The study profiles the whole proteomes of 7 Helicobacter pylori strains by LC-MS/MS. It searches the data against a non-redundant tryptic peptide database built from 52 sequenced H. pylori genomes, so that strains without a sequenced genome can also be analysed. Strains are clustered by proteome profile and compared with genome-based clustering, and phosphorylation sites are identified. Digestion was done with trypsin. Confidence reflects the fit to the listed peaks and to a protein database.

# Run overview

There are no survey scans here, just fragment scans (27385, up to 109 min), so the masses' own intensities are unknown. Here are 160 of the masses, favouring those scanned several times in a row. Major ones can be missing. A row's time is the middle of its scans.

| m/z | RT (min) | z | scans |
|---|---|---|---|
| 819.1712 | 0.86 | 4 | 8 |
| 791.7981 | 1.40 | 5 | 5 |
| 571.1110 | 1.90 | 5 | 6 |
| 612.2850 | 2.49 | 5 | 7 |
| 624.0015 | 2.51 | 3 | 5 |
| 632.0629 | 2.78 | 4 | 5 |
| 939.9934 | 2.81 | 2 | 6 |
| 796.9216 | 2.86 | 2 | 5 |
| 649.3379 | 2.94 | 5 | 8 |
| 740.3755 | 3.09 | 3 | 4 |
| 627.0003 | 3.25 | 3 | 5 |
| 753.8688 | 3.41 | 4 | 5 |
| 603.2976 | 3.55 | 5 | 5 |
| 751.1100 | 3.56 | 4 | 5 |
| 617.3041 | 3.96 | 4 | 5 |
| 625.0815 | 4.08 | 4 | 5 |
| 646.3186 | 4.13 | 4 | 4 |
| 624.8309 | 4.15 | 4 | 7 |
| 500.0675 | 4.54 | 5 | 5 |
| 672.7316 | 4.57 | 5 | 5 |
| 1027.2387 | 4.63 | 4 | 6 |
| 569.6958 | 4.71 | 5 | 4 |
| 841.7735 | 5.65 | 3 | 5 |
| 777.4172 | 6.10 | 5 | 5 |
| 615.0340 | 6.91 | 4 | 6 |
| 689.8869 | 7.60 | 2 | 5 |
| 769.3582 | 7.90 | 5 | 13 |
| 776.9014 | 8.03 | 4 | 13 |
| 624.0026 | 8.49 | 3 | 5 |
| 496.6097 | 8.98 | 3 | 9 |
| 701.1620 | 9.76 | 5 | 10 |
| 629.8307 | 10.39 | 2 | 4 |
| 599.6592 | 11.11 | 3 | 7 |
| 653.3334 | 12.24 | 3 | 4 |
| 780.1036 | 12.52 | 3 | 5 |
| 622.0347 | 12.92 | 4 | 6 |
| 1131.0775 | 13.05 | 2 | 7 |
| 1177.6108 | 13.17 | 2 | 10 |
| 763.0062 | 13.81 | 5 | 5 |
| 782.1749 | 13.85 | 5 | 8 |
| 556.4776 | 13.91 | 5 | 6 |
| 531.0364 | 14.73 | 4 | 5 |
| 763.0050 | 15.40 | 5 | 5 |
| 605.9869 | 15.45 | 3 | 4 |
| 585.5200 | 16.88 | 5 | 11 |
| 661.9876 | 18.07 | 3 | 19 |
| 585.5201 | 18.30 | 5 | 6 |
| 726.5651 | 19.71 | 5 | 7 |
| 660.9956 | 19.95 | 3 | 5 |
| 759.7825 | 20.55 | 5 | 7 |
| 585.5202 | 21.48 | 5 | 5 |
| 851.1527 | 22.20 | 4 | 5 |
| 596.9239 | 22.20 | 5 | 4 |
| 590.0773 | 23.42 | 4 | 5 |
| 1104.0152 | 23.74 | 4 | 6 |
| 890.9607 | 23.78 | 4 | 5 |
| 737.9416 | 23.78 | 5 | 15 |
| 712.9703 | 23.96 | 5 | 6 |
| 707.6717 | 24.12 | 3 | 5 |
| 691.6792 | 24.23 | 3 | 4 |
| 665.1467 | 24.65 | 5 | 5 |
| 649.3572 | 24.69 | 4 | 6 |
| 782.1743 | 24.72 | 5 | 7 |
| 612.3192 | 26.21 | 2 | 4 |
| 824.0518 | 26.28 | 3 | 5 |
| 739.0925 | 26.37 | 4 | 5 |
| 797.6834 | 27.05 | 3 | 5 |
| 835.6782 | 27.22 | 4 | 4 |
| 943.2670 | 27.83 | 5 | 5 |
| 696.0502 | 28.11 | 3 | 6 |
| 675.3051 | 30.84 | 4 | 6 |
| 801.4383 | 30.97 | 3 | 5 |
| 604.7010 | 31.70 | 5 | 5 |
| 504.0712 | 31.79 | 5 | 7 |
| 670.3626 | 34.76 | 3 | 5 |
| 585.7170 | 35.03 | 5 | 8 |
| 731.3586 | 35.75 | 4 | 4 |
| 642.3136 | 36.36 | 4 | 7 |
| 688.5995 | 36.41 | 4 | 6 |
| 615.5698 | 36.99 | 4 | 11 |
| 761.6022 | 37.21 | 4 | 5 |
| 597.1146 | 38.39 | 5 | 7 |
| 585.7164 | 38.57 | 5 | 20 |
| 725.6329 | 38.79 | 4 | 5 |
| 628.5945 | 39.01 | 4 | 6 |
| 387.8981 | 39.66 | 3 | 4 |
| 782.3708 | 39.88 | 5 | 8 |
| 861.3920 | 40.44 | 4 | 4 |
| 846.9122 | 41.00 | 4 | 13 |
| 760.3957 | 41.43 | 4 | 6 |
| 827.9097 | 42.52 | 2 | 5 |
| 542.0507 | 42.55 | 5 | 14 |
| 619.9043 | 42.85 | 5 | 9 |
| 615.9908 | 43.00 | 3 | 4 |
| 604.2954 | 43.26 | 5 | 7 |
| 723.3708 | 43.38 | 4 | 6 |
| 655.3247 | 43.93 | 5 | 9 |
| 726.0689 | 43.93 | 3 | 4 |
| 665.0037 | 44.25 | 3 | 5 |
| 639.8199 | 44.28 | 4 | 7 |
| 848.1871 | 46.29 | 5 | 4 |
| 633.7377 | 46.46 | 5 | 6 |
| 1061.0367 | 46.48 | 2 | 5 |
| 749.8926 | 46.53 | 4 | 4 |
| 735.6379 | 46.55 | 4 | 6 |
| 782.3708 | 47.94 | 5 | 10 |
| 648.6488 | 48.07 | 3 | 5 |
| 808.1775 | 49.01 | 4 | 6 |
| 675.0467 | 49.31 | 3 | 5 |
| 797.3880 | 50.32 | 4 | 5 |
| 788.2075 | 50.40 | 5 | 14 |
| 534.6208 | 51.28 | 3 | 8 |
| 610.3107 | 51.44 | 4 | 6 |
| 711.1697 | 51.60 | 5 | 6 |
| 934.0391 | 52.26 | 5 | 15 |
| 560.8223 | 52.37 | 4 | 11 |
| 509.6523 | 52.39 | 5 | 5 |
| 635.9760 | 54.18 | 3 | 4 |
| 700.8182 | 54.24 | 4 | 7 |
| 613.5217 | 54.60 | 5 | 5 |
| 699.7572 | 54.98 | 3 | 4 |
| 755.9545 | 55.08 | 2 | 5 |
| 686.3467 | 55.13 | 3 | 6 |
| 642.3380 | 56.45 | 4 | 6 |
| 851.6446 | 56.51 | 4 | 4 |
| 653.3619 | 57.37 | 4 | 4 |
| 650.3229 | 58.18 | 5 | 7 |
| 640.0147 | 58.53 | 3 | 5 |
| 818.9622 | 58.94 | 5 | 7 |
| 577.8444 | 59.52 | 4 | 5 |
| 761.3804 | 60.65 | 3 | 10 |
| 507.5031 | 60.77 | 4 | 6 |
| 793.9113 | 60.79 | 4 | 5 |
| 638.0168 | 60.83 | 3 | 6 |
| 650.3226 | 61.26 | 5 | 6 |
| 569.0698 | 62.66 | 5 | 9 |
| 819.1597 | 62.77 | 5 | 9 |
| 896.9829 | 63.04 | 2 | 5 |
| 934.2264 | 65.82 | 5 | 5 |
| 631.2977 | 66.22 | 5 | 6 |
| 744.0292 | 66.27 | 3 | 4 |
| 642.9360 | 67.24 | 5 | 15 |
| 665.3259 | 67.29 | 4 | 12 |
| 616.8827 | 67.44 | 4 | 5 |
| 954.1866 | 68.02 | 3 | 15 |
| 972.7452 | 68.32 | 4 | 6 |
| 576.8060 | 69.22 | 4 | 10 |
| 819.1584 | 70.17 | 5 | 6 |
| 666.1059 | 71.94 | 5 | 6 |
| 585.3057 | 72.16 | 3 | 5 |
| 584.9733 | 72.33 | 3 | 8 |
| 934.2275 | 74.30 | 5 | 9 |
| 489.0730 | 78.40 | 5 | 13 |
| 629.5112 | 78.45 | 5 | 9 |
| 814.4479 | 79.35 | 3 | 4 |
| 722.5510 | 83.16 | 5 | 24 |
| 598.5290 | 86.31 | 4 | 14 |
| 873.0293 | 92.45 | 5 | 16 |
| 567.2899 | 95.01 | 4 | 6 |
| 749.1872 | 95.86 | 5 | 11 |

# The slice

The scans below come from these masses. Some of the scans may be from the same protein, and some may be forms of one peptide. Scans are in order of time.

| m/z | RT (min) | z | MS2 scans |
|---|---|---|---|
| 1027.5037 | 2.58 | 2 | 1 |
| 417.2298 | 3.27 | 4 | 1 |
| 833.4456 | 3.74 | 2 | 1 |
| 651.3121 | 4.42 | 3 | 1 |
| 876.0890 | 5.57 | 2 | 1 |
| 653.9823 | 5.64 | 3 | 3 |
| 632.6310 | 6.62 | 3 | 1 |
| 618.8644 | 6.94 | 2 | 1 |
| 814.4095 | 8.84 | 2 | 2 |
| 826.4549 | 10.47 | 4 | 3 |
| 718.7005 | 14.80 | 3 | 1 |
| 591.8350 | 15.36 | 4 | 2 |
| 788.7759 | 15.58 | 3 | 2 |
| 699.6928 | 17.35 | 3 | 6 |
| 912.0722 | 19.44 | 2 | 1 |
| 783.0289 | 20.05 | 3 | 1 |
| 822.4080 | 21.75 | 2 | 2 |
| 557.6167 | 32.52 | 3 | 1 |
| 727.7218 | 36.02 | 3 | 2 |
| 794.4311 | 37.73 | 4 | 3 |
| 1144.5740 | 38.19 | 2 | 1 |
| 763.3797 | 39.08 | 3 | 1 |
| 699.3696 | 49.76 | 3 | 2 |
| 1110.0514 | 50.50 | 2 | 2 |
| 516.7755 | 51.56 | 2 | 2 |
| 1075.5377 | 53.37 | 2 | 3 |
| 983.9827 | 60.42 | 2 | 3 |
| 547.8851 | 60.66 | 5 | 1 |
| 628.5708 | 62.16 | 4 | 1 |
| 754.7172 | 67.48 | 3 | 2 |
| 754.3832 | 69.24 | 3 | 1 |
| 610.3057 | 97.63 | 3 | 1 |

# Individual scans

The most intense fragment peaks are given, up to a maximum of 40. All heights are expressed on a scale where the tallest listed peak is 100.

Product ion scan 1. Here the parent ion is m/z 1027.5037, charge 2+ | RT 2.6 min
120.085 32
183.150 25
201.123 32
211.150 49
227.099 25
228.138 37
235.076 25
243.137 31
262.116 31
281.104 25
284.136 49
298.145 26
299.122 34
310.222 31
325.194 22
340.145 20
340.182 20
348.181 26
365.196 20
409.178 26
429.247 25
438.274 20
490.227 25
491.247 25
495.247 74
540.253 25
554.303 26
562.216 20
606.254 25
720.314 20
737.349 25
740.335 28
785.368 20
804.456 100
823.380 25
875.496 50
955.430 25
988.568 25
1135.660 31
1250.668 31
Peaks accounted for:
348.181	y3
495.247	y4
804.456	y7
875.496	y8
988.568	y9
1135.660	y10
228.138	b2
340.145	b3-NH3
429.247	int FLAP
Leading candidate: NLEDSM(ox)VNFLAPLVFNSK (90%)
From: Flagellar assembly factor FliW (fliW1, A0AAD1G3J8)

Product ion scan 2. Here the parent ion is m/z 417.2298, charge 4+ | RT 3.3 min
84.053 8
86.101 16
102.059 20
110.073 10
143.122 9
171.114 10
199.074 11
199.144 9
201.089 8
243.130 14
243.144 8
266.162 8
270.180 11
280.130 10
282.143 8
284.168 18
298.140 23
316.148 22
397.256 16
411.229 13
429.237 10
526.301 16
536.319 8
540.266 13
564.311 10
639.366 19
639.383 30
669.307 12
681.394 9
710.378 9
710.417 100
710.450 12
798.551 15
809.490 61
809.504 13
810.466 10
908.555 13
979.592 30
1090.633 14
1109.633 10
Peaks accounted for:
284.168	y2
397.256	y3
526.301	y4
639.383	y5
710.417	y6
809.490	y7
908.555	y8
979.592	y9
316.148	b3
429.237	b4
266.162	y2-H2O
1090.633	y10-H2O
199.074	b2-H2O
298.140	b3-H2O
411.229	b4-H2O
540.266	b5-H2O
669.307	b6-H2O
171.114	int AV
199.144	int VV
201.089	int EA
270.180	int AVV
110.073	immonium H
Leading candidate: ESVLEEAVVALELHK (99%)
From: a variant or close relative of Cytosol aminopeptidase (pepA, O25294)

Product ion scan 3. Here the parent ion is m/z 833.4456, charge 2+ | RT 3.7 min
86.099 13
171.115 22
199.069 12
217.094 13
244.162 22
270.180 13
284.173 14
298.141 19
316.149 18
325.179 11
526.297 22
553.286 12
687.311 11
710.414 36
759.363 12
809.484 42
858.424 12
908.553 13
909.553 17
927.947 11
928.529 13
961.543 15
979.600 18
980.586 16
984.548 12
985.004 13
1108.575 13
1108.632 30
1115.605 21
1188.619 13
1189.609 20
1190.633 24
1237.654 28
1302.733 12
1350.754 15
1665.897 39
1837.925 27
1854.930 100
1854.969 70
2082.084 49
The same neutral mass as scan 2, at another charge and at about the same time. The peaks in common include that scan's b3, y2, y4, y6, y7, y8 and y9.
Peaks accounted for:
284.173	y2
526.297	y4
710.414	y6
809.484	y7
908.553	y8
979.600	y9
1108.632	y10
1237.654	y11
1350.754	y12
316.149	b3
687.311	b6
199.069	b2-H2O
298.141	b3-H2O
1665.897	prec
270.180	int AVV
Leading candidate: ESVLEEAVVALELHK (99%)
From: a variant or close relative of Cytosol aminopeptidase (pepA, O25294)

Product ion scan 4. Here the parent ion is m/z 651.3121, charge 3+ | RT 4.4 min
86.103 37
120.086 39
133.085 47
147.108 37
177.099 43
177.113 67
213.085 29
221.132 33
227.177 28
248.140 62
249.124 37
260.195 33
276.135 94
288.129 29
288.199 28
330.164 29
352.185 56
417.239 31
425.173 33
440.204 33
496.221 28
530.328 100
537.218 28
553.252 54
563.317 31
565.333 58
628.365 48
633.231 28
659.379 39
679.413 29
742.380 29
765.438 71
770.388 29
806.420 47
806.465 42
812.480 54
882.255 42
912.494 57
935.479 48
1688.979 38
Peaks accounted for:
260.195	y2
565.333	y5
765.438	y7
276.135	b2
496.221	b4
553.252	b5
177.099	a1
248.140	a2
Leading candidate: (cam)-FAYGGVC(cam)NNFSIASFLK (40%)
From: Valyl-tRNA synthetase (HGK51_00080, A0ABD7CA15), if the peptide is right

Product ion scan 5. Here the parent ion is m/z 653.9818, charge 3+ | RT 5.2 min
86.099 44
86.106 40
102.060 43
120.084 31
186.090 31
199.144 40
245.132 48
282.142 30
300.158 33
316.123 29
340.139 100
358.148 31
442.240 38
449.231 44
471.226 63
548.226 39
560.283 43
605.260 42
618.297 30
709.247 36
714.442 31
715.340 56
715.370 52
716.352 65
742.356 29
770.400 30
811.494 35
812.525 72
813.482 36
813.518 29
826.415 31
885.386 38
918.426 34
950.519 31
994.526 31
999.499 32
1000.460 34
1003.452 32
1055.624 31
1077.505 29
Peaks accounted for:
199.144	b2
86.099	immonium L/I
Leading candidate: VVFDLNDTEVEPFLWH (60%)
From: a variant or close relative of ABC transporter substrate-binding protein (HG562_07875, A0AAE7TS00), if the peptide is right

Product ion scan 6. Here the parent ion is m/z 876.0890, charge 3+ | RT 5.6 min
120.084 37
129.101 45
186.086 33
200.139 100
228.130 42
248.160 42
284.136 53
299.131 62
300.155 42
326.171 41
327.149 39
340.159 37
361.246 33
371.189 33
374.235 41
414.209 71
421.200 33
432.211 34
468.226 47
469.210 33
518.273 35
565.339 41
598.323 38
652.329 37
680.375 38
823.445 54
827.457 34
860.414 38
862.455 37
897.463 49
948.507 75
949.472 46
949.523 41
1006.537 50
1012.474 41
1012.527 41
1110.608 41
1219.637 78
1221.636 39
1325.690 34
Peaks accounted for: none
Leading candidate: unassigned

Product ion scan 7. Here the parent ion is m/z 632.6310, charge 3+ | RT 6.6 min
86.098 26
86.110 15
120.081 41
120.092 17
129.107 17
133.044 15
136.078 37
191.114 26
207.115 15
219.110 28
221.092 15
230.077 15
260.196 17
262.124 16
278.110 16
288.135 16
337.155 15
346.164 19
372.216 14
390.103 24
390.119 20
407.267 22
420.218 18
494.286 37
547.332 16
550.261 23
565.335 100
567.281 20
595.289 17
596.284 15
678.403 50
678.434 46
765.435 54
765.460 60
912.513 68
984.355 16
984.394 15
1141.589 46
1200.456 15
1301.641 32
Peaks accounted for:
260.196	y2
407.267	y3
565.335	y5
765.460	y7
912.513	y8
1141.589	y10
1301.641	y11
219.110	b2
595.289	b6
984.394	b9
547.332	y5-H2O
1200.456	b11-H2O
191.114	a2
221.092	int YG
230.077	int NN(deam)
86.098	immonium L/I
120.081	immonium F
133.044	immonium C(cam)
136.078	immonium Y
Leading candidate: FAYGGVC(cam)NN(deam)FSIASFLK (55%) or FAYGGVC(cam)N(deam)NFSIASFLK (40%)
Positional isomers that this scan does not fully resolve.
From: Valyl-tRNA synthetase (HGK51_00080, A0ABD7CA15)

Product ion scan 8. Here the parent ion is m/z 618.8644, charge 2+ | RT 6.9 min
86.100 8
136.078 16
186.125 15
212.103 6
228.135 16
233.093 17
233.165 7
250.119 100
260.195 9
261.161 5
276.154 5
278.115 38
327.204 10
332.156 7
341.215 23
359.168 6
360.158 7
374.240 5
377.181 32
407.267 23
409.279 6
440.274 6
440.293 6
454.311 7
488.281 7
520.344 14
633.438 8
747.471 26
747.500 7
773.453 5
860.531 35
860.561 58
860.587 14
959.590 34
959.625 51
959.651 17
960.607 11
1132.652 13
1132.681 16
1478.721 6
Peaks accounted for:
260.195	y2
407.267	y3
520.344	y4
633.438	y5
747.471	y6
374.240	y6^2
860.561	y7
959.625	y8
278.115	b2
377.181	b3
359.168	b3-H2O
360.158	b3-NH3
250.119	a2
228.135	int LN
233.165	int LF-CO
261.161	int LF
327.204	int VLN
341.215	int LNL
488.281	int NLLF
136.078	immonium Y
Leading candidate: NYVLNLLFLK (99%)
From: site-specific DNA-methyltransferase (adenine-specific) (RGC53_01595, A0AAW8XDU5)

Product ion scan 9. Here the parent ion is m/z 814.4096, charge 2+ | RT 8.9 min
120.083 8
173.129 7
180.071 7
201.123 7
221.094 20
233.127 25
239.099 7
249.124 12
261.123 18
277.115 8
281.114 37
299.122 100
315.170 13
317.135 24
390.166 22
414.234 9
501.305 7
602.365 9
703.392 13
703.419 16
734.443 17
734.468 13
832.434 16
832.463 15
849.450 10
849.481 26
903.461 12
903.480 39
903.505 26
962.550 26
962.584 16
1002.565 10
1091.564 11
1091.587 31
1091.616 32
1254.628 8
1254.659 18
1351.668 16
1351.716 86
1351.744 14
Peaks accounted for:
734.468	y6
849.481	y7
962.550	y8
1091.616	y9
1254.659	y10
1351.716	y11
277.115	b2
832.463	y7-NH3
249.124	a2
390.166	int EPY
120.083	immonium F
Leading candidate: FEPYELDSFVLLR (99%)
From: a variant or close relative of GlutamylGlutaminyl-tRNA synthetase (gltX2, O25360)

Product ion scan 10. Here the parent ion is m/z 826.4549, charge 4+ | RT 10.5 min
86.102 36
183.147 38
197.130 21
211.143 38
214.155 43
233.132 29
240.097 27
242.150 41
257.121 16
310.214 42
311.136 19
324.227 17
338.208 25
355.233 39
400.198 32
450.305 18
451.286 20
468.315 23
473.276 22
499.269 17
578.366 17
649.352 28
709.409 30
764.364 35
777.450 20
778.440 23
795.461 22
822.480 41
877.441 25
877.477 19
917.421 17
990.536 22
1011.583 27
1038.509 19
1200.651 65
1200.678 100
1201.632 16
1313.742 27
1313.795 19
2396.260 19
Peaks accounted for:
649.352	y6
764.364	y7
877.477	y8
990.536	y9
1200.678	y11
1313.742	y12
1011.583	y18^2
242.150	b2
355.233	b3
468.315	b4
795.461	b7
338.208	b3-NH3
450.305	b4-H2O
451.286	b4-NH3
578.366	b5-H2O
777.450	b7-H2O
778.440	b7-NH3
214.155	a2
183.147	int PI-CO
211.143	int PI
257.121	int QQ
324.227	int LPI
400.198	int YVH
473.276	int PIVY
Leading candidate: QILIQQALGSNDPIVYVHLPIILDETSGKK (90%)
From: a variant or close relative of GlutamylGlutaminyl-tRNA synthetase (gltX2, O25360)

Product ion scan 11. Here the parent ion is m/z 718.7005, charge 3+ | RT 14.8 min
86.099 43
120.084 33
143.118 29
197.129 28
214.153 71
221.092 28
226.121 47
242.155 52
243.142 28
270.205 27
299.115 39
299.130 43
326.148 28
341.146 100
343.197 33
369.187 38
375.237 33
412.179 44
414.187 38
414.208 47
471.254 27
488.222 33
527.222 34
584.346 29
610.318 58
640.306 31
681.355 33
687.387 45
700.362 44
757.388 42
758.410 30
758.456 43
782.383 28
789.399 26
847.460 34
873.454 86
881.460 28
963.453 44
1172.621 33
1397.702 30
Peaks accounted for:
873.454	y8
1172.621	y11
1397.702	y13
610.318	b6
757.388	b7
243.142	y4-H2O^2
214.153	a2
341.146	int PQD
412.179	int PQDA
86.099	immonium L/I
Leading candidate: (cam)-ALGDPVFPQDALDAALQIDK (35%)
From: Uncharacterized protein (HG562_03020, A0AAE7P7T9), if the peptide is right

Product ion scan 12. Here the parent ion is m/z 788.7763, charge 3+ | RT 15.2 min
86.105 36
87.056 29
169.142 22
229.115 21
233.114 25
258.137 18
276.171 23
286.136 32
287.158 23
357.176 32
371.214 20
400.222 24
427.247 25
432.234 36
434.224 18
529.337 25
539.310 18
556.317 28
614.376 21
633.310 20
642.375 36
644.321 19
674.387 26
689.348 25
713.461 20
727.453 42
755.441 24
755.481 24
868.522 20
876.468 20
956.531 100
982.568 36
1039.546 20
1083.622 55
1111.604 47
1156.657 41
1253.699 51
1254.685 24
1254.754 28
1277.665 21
Peaks accounted for:
529.337	y4
713.461	y6
956.531	y8
1156.657	y10
1253.699	y11
432.234	b3
642.375	b5
755.441	b6
868.522	b7
982.568	b8
1111.604	b9
556.317	b9^2
1277.665	b11-H2O
727.453	a6
1083.622	a9
357.176	int LNE
Leading candidate: RFQPILLNEPSINEALQILR (90%)
From: Chaperone protein ClpB (clpB, Q9ZMH1)

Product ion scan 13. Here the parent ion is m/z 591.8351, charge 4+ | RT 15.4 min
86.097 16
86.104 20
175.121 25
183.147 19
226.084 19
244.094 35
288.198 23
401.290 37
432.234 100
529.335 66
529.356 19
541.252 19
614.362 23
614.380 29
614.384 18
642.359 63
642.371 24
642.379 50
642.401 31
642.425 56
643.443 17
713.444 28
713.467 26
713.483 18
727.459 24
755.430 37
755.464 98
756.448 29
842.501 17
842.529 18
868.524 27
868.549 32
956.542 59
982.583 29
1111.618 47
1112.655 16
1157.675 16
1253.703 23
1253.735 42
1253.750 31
Same neutral mass as scan 12, in a different charge state and at about the same time. Recurring here: scan 12's b3, b5, b8, b9, y6 and y8.
Peaks accounted for:
175.121	y1
288.198	y2
401.290	y3
529.356	y4
642.425	y5
713.467	y6
842.501	y7
956.542	y8
1253.735	y11
432.234	b3
642.371	b5
755.464	b6
868.549	b7
982.583	b8
1111.618	b9
614.380	a5
727.459	a6
226.084	int NE-H2O
244.094	int NE
86.097	immonium L/I
Leading candidate: RFQPILLNEPSINEALQILR (99%)
From: Chaperone protein ClpB (clpB, Q9ZMH1)

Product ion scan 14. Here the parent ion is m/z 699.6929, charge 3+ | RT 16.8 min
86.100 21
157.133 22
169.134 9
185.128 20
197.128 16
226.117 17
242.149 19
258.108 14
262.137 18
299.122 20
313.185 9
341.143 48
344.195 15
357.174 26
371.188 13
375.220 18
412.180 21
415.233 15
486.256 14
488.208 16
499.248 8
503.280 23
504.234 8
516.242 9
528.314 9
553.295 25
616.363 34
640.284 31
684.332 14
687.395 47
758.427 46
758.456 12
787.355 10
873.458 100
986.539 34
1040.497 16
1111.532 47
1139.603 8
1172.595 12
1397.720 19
Peaks accounted for:
262.137	y2
375.220	y3
503.280	y4
616.363	y5
687.395	y6
758.427	y7
873.458	y8
986.539	y9
1172.595	y11
1397.720	y13
185.128	b2
242.149	b3
357.174	b4
553.295	b6
1040.497	b10
1111.532	b11
486.256	y4-NH3
157.133	a2
169.134	int PV-CO
197.128	int PV
226.117	int PQ
258.108	int DAA
313.185	int ALQ
341.143	int PQD
344.195	int PVF
371.188	int ALDA
412.180	int PQDA
488.208	int FPQD
640.284	int PQDALD
684.332	int PVFPQD
Leading candidate: ALGDPVFPQDALDAALQIDK (99%)
From: Uncharacterized protein (HG562_03020, A0AAE7P7T9)

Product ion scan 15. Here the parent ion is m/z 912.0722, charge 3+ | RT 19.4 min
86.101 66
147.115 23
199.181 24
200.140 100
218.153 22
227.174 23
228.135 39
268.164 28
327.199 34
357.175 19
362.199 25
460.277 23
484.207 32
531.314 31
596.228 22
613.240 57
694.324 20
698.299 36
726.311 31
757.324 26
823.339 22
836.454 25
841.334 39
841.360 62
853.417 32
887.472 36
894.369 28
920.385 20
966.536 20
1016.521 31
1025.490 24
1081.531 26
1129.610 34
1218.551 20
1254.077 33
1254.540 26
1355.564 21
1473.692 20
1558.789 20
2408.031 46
Peaks accounted for:
147.115	y1
757.324	y6
920.385	y7
1218.551	y10
1025.490	y17^2
2408.031	y21
1254.077	y22^2
228.135	b2
327.199	b3
200.140	a2
Leading candidate: NLVGGEDFFTDLAHLNAYC(cam)YDATK (90%)
From: Glycolate oxidase subunit GlcD (B0X56_02965, A0ABD6QXW4)

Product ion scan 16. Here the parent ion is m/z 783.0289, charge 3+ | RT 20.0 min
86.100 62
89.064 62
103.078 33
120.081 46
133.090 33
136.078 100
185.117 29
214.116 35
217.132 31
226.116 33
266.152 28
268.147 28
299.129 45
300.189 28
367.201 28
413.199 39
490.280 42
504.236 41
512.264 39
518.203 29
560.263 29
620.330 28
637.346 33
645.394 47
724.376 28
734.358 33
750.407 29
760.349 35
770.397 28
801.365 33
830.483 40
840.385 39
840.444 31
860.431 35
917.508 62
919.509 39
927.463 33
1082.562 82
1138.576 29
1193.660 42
Peaks accounted for: none
Leading candidate: not identified

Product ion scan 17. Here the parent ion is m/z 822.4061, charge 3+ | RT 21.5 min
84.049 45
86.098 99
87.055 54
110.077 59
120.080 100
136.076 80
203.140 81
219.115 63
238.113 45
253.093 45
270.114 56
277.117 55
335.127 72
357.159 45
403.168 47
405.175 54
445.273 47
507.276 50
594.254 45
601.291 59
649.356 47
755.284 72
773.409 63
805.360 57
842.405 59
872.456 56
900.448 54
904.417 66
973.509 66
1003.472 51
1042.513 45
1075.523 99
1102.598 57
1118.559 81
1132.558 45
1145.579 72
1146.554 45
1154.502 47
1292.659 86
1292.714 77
Peaks accounted for: none
Leading candidate: not identified

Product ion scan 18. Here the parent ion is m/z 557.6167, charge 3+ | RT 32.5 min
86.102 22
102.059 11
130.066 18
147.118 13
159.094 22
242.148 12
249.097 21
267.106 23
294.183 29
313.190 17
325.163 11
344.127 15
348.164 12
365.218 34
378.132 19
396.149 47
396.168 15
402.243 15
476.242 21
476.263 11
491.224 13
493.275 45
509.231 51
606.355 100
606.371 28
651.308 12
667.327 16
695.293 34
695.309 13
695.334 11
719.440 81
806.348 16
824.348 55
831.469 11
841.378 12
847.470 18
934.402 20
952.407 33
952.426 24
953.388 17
Peaks accounted for:
294.183	y2
365.218	y3
493.275	y4
606.355	y5
719.440	y6
267.106	b2
396.149	b3
509.231	b4
695.309	b5
824.348	b6
952.407	b7
476.242	y4-NH3
249.097	b2-H2O
491.224	b4-H2O
806.348	b6-H2O
934.402	b7-H2O
242.148	int QI
159.094	immonium W
Leading candidate: EHELWEQIIQAFK (99%)
From: 5'-3' exonuclease (EC574_01145, A0A438ZPR3)

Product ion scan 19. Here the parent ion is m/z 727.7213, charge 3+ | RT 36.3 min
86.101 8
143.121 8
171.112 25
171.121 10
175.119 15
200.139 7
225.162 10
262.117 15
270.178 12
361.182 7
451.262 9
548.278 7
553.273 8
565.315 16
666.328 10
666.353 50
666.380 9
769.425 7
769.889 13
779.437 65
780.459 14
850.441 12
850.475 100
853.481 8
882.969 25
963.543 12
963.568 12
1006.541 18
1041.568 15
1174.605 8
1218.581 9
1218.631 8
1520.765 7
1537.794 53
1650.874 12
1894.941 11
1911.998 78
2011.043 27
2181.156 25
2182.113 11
Peaks accounted for:
175.119	y1
1537.794	y14
1650.874	y15
882.969	y16^2
1911.998	y17
2011.043	y18
1041.568	y19^2
171.112	b2
270.178	b3
1520.765	y14-NH3
1894.941	y17-NH3
2181.156	prec
Leading candidate: VAVFNLASSNELTISNFAKR (90%)
From: Cytotoxin-associated protein A (cagA, F8WLR7)

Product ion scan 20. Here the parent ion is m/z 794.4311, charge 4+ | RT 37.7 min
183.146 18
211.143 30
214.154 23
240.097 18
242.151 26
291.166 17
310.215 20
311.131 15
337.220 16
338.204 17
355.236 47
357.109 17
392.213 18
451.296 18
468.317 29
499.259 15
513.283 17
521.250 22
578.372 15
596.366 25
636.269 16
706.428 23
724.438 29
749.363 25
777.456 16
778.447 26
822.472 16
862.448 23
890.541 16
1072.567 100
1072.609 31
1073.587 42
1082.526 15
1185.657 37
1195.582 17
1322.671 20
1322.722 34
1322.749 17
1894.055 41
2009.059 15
Against scan 10, this peptide measures about 128.10 Da lighter. The peaks in common include scan 10's b2, b3 and b4. Shifted by that mass: scan 10's y6 to 521.250 (y5 here), y9 to 862.448 (y8 here), y12 to 1185.657 (y11 here).
Peaks accounted for:
291.166	y3
392.213	y4
521.250	y5
749.363	y7
862.448	y8
1072.609	y10
1185.657	y11
1322.722	y12
1894.055	y17
2009.059	y18
242.151	b2
355.236	b3
468.317	b4
596.366	b5
724.438	b6
337.220	b3-H2O
338.204	b3-NH3
451.296	b4-NH3
578.372	b5-H2O
706.428	b6-H2O
777.456	b7-H2O
778.447	b7-NH3
890.541	b8-H2O
214.154	a2
183.146	int PI-CO
211.143	int PI
513.283	int YVHL
Leading candidate: QILIQQALGSNDPIVYVHLPIILDETSGK (99%)
From: a variant or close relative of GlutamylGlutaminyl-tRNA synthetase (gltX2, O25360)

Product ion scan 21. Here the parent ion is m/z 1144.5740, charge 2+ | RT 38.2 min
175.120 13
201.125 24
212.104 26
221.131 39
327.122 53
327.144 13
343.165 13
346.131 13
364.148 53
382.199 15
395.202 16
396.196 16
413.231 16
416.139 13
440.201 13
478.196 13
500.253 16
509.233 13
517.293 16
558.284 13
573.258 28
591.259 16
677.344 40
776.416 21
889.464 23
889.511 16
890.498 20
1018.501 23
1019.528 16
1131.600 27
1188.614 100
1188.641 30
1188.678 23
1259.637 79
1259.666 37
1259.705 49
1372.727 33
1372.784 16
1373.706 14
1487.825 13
Peaks accounted for:
175.120	y1
677.344	y5
776.416	y6
1131.600	y9
1188.641	y10
1259.666	y11
1372.784	y12
364.148	b3
573.258	b5-H2O
221.131	a2
343.165	int DLN
Leading candidate: TFDLNPNNIAGLELVC(cam)QTLR (90%)
From: a variant or close relative of 1-deoxy-D-xylulose-5-phosphate synthase (dxs, O25121)

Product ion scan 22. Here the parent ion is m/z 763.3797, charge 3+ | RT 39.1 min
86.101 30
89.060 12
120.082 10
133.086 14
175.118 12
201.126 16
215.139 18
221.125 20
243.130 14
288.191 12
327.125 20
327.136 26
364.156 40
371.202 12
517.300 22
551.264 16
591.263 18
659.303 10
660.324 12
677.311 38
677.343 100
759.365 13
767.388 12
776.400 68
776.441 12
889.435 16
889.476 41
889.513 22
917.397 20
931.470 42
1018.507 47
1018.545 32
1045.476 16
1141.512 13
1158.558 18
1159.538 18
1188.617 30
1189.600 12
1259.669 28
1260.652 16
Same neutral mass as scan 21, at another charge. Recurring here: that scan's b3, y1, y5, y6, y10 and y11.
Peaks accounted for:
175.118	y1
517.300	y4
677.343	y5
776.400	y6
889.476	y7
1018.545	y8
1188.617	y10
1259.669	y11
364.156	b3
591.263	b5
660.324	y5-NH3
759.365	y6-NH3
221.125	a2
215.139	int TL
243.130	int LE
120.082	immonium F
Leading candidate: TFDLNPNNIAGLELVC(cam)QTLR (90%)
From: a variant or close relative of 1-deoxy-D-xylulose-5-phosphate synthase (dxs, O25121)

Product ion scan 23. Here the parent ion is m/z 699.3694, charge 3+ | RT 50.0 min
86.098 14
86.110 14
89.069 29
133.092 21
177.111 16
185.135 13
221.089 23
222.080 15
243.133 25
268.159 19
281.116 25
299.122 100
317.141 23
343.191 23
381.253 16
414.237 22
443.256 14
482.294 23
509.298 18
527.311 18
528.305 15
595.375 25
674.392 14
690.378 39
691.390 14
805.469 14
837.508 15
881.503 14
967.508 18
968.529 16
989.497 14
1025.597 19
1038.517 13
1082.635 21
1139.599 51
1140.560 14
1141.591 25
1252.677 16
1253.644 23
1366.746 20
Peaks accounted for: none
Leading candidate: unassigned

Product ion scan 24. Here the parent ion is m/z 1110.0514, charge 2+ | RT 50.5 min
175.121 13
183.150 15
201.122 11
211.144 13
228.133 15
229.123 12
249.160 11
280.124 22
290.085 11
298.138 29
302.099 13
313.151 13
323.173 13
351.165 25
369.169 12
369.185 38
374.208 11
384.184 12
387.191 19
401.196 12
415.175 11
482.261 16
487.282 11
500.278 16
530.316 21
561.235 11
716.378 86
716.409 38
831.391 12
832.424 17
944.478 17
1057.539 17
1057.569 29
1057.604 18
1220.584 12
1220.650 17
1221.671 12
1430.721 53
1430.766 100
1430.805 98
Peaks accounted for:
175.121	y1
716.409	y6
1057.604	y9
1430.805	y12
229.123	b2
387.191	b4
500.278	b5
369.185	b4-H2O
302.099	int DGE
Leading candidate: EVSALC(cam)EPLYLIDGELLER (45%) or EVSAIC(cam)EPLYLIDGELLER (45%)
These differ only by I and L, which have the same mass.
From: a variant or close relative of 4-hydroxythreonine-4-phosphate dehydrogenase (pdxA, A0A2A6U462)

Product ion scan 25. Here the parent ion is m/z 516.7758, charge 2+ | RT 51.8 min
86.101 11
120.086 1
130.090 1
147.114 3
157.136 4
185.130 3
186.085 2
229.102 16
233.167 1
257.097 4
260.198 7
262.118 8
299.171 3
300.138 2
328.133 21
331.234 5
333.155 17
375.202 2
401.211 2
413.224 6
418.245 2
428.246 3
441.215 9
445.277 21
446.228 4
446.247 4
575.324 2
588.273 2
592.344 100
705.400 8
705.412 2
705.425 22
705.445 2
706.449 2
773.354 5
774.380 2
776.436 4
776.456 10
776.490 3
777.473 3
Peaks accounted for:
147.114	y1
260.198	y2
331.234	y3
445.277	y4
592.344	y5
705.425	y6
776.456	y7
257.097	b2
328.133	b3
441.215	b4
773.354	b7
428.246	y4-NH3
575.324	y5-NH3
229.102	a2
300.138	a3
413.224	a4
185.130	int LA
262.118	int FN
299.171	int NAL
333.155	int FNA
375.202	int LFN
Leading candidate: C(pyrocam)LALFNALK (75%)
From: a variant or close relative of GlutamylGlutaminyl-tRNA synthetase (gltX2, O25360), if the peptide is right

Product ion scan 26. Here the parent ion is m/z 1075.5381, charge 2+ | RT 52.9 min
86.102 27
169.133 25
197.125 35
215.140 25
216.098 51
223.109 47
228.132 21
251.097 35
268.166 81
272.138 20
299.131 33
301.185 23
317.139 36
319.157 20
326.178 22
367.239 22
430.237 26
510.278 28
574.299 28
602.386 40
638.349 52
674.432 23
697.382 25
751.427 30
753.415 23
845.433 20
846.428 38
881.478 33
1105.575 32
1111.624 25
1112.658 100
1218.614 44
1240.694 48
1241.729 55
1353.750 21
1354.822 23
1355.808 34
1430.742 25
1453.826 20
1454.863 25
Peaks accounted for:
1430.742	y13
223.109	a2
Leading candidate: SYLNLENVLC(cam)VGGSWLTPK (60%)
From: 2-dehydro-3-deoxy-phosphogluconate aldolase (B0X64_02050, A0A2A6YNB6), if the peptide is right

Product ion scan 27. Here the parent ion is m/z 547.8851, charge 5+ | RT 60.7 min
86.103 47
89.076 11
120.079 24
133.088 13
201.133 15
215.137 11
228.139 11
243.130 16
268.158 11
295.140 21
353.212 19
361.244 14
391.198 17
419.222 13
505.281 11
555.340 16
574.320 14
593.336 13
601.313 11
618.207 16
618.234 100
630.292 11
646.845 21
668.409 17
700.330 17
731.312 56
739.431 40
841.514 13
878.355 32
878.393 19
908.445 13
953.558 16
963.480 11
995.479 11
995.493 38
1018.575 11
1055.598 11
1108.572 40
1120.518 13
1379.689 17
Peaks accounted for:
361.244	y3
668.409	y6
739.431	y7
618.234	b5
731.312	b6
878.393	b7
1120.518	b9
120.079	immonium F
Leading candidate: REGC(cam)DLFIEAPVFFTTIALGHTIK (90%)
From: Chaperone protein DnaJ (dnaJ, A0A1Q2PQG5)

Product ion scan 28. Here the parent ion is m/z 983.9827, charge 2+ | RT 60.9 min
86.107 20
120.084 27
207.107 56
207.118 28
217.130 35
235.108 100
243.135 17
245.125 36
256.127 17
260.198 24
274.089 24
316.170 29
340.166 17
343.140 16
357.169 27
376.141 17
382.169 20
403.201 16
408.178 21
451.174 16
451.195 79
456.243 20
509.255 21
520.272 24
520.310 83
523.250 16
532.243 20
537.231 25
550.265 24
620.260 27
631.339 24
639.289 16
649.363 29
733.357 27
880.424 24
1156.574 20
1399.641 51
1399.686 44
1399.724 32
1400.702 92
Peaks accounted for:
260.198	y2
520.310	y4
649.363	y5
1399.724	y11
235.108	b2
382.169	b3
631.339	y5-H2O
451.195	b4-H2O
550.265	b5-H2O
120.084	immonium F
Leading candidate: SFFSVPFYETIEPYLK (90%)
From: L-seryl-tRNA(Sec) selenium transferase (selA, A0A6F8ES64)

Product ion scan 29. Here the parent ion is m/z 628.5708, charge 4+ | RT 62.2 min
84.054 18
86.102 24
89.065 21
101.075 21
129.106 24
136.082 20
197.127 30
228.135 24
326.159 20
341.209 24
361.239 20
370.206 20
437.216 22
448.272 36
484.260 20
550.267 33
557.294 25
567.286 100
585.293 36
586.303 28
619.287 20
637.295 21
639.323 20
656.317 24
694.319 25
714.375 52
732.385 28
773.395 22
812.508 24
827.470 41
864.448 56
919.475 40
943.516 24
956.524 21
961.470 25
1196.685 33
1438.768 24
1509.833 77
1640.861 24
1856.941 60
Peaks accounted for:
361.239	y3
448.272	y4
714.375	y6
827.470	y7
1196.685	y10
1438.768	y12
1509.833	y13
1640.861	y14
864.448	y15^2
370.206	b3
484.260	b4
585.293	b5
919.475	y16-H2O^2
567.286	b5-H2O
Leading candidate: QLQNTAQSMAELLQQIEHSITK (99%)
From: Outer membrane protein (BIZ48_06985, A0A1Q9JC72)

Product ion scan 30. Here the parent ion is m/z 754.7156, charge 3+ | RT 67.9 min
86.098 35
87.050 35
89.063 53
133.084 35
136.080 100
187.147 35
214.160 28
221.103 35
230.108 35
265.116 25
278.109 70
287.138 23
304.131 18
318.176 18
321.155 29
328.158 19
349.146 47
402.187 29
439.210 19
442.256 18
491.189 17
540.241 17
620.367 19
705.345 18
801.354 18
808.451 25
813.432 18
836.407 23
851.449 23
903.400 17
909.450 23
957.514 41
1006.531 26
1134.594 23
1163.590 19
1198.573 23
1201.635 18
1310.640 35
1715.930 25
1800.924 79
Peaks accounted for:
1198.573	y9
1800.924	y15
957.514	y16^2
278.109	b3
349.146	b4
321.155	a4
86.098	immonium L/I
Leading candidate: YGGAITAGLFLN(deam)EFIRDEFK (25%)
From: Cytosol aminopeptidase (pepA, O25294), if the peptide is right

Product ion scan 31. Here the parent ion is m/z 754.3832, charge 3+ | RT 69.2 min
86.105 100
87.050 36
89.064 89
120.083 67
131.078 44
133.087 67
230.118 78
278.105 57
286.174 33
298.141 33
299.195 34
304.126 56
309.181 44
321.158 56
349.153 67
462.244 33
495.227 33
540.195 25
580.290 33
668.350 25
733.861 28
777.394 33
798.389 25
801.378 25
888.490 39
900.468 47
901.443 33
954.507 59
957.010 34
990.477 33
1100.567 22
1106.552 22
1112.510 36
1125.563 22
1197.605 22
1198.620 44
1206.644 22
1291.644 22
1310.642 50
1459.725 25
Peaks accounted for:
954.507	y7
1197.605	y9
900.468	y15^2
957.010	y16^2
349.153	b4
777.394	y12-NH3^2
321.158	a4
120.083	immonium F
Leading candidate: YGGAITAGLFLNEFIRDEFK (60%)
From: Cytosol aminopeptidase (pepA, O25294), if the peptide is right

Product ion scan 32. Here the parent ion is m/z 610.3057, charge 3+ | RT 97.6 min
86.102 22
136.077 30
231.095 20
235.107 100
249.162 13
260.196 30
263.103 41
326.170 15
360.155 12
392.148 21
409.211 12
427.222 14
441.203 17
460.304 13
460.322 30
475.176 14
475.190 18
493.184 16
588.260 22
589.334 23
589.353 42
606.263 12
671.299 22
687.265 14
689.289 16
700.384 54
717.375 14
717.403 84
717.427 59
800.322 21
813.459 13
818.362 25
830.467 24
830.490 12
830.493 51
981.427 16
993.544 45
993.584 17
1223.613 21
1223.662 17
Peaks accounted for:
260.196	y2
460.322	y4
589.353	y5
717.403	y6
830.493	y7
993.544	y8
1223.662	y10
263.103	b2
392.148	b3
493.184	b4
700.384	y6-NH3
813.459	y7-NH3
475.176	b4-H2O
588.260	b5-H2O
818.362	b7-H2O
981.427	b8-H2O
235.107	a2
231.095	int ET
136.077	immonium Y
Leading candidate: DFETLTEYLQESLLK (99%)
From: D,D-heptose 1,7-bisphosphate phosphatase (gmhB, A0AAE7P8M9)

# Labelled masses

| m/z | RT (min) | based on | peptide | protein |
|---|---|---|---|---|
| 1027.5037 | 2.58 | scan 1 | NLEDSM(ox)VNFLAPLVFNSK | fliW1 |
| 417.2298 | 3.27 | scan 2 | ESVLEEAVVALELHK | a variant or close relative of pepA |
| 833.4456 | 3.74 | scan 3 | ESVLEEAVVALELHK | a variant or close relative of pepA |
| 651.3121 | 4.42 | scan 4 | (cam)-FAYGGVC(cam)NNFSIASFLK (only a guess) | Valyl-tRNA synthetase (A0ABD7CA15), if the peptide is right |
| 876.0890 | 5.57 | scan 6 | not assigned | - |
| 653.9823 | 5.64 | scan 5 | VVFDLNDTEVEPFLWH (uncertain) | a variant or close relative of ABC transporter substrate-binding protein (A0AAE7TS00), if the peptide is right |
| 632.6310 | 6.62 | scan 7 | FAYGGVC(cam)NN(deam)FSIASFLK (site uncertain) | Valyl-tRNA synthetase (A0ABD7CA15) |
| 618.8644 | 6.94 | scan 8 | NYVLNLLFLK | site-specific DNA-methyltransferase (adenine-specific) (A0AAW8XDU5) |
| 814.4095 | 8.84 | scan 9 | FEPYELDSFVLLR | a variant or close relative of gltX2 |
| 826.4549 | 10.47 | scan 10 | QILIQQALGSNDPIVYVHLPIILDETSGKK | a variant or close relative of gltX2 |
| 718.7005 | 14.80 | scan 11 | (cam)-ALGDPVFPQDALDAALQIDK (only a guess) | Uncharacterized protein (A0AAE7P7T9), if the peptide is right |
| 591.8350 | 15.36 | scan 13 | RFQPILLNEPSINEALQILR | clpB |
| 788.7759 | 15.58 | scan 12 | RFQPILLNEPSINEALQILR | clpB |
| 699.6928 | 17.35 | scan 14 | ALGDPVFPQDALDAALQIDK | Uncharacterized protein (A0AAE7P7T9) |
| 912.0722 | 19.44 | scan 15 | NLVGGEDFFTDLAHLNAYC(cam)YDATK | Glycolate oxidase subunit GlcD (A0ABD6QXW4) |
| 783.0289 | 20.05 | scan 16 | not assigned | - |
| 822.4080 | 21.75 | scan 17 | not assigned | - |
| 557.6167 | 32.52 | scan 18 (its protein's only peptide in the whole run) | EHELWEQIIQAFK | 5'-3' exonuclease (A0A438ZPR3) (rests on one peptide) |
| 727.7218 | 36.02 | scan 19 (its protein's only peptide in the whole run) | VAVFNLASSNELTISNFAKR | cagA (rests on one peptide) |
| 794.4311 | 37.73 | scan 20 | QILIQQALGSNDPIVYVHLPIILDETSGK | a variant or close relative of gltX2 |
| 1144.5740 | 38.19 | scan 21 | TFDLNPNNIAGLELVC(cam)QTLR | a variant or close relative of dxs |
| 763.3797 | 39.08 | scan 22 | TFDLNPNNIAGLELVC(cam)QTLR | a variant or close relative of dxs |
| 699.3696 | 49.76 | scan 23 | not assigned | - |
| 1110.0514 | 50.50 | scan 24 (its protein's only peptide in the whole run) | EVSALC(cam)EPLYLIDGELLER (I or L uncertain) | a variant or close relative of pdxA (rests on one peptide) |
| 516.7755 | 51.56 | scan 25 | C(pyrocam)LALFNALK (uncertain) | a variant or close relative of gltX2, if the peptide is right |
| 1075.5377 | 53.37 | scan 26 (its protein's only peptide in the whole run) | SYLNLENVLC(cam)VGGSWLTPK (uncertain) | 2-dehydro-3-deoxy-phosphogluconate aldolase (A0A2A6YNB6), if the peptide is right (rests on one peptide) |
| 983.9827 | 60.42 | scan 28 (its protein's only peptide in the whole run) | SFFSVPFYETIEPYLK | selA (rests on one peptide) |
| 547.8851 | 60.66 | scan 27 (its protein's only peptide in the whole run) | REGC(cam)DLFIEAPVFFTTIALGHTIK | dnaJ (rests on one peptide) |
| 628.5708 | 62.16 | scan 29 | QLQNTAQSMAELLQQIEHSITK | Outer membrane protein (A0A1Q9JC72) |
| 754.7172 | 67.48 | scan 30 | YGGAITAGLFLN(deam)EFIRDEFK (only a guess) | pepA, if the peptide is right |
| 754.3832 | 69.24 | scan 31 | YGGAITAGLFLNEFIRDEFK (uncertain) | pepA, if the peptide is right |
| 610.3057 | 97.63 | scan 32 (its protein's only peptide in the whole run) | DFETLTEYLQESLLK | gmhB (rests on one peptide) |

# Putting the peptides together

- Scans 9, 10 and 20: 3 peptides of GlutamylGlutaminyl-tRNA synthetase (gltX2, O25360) or of its close relatives. Scan 25 may belong here too.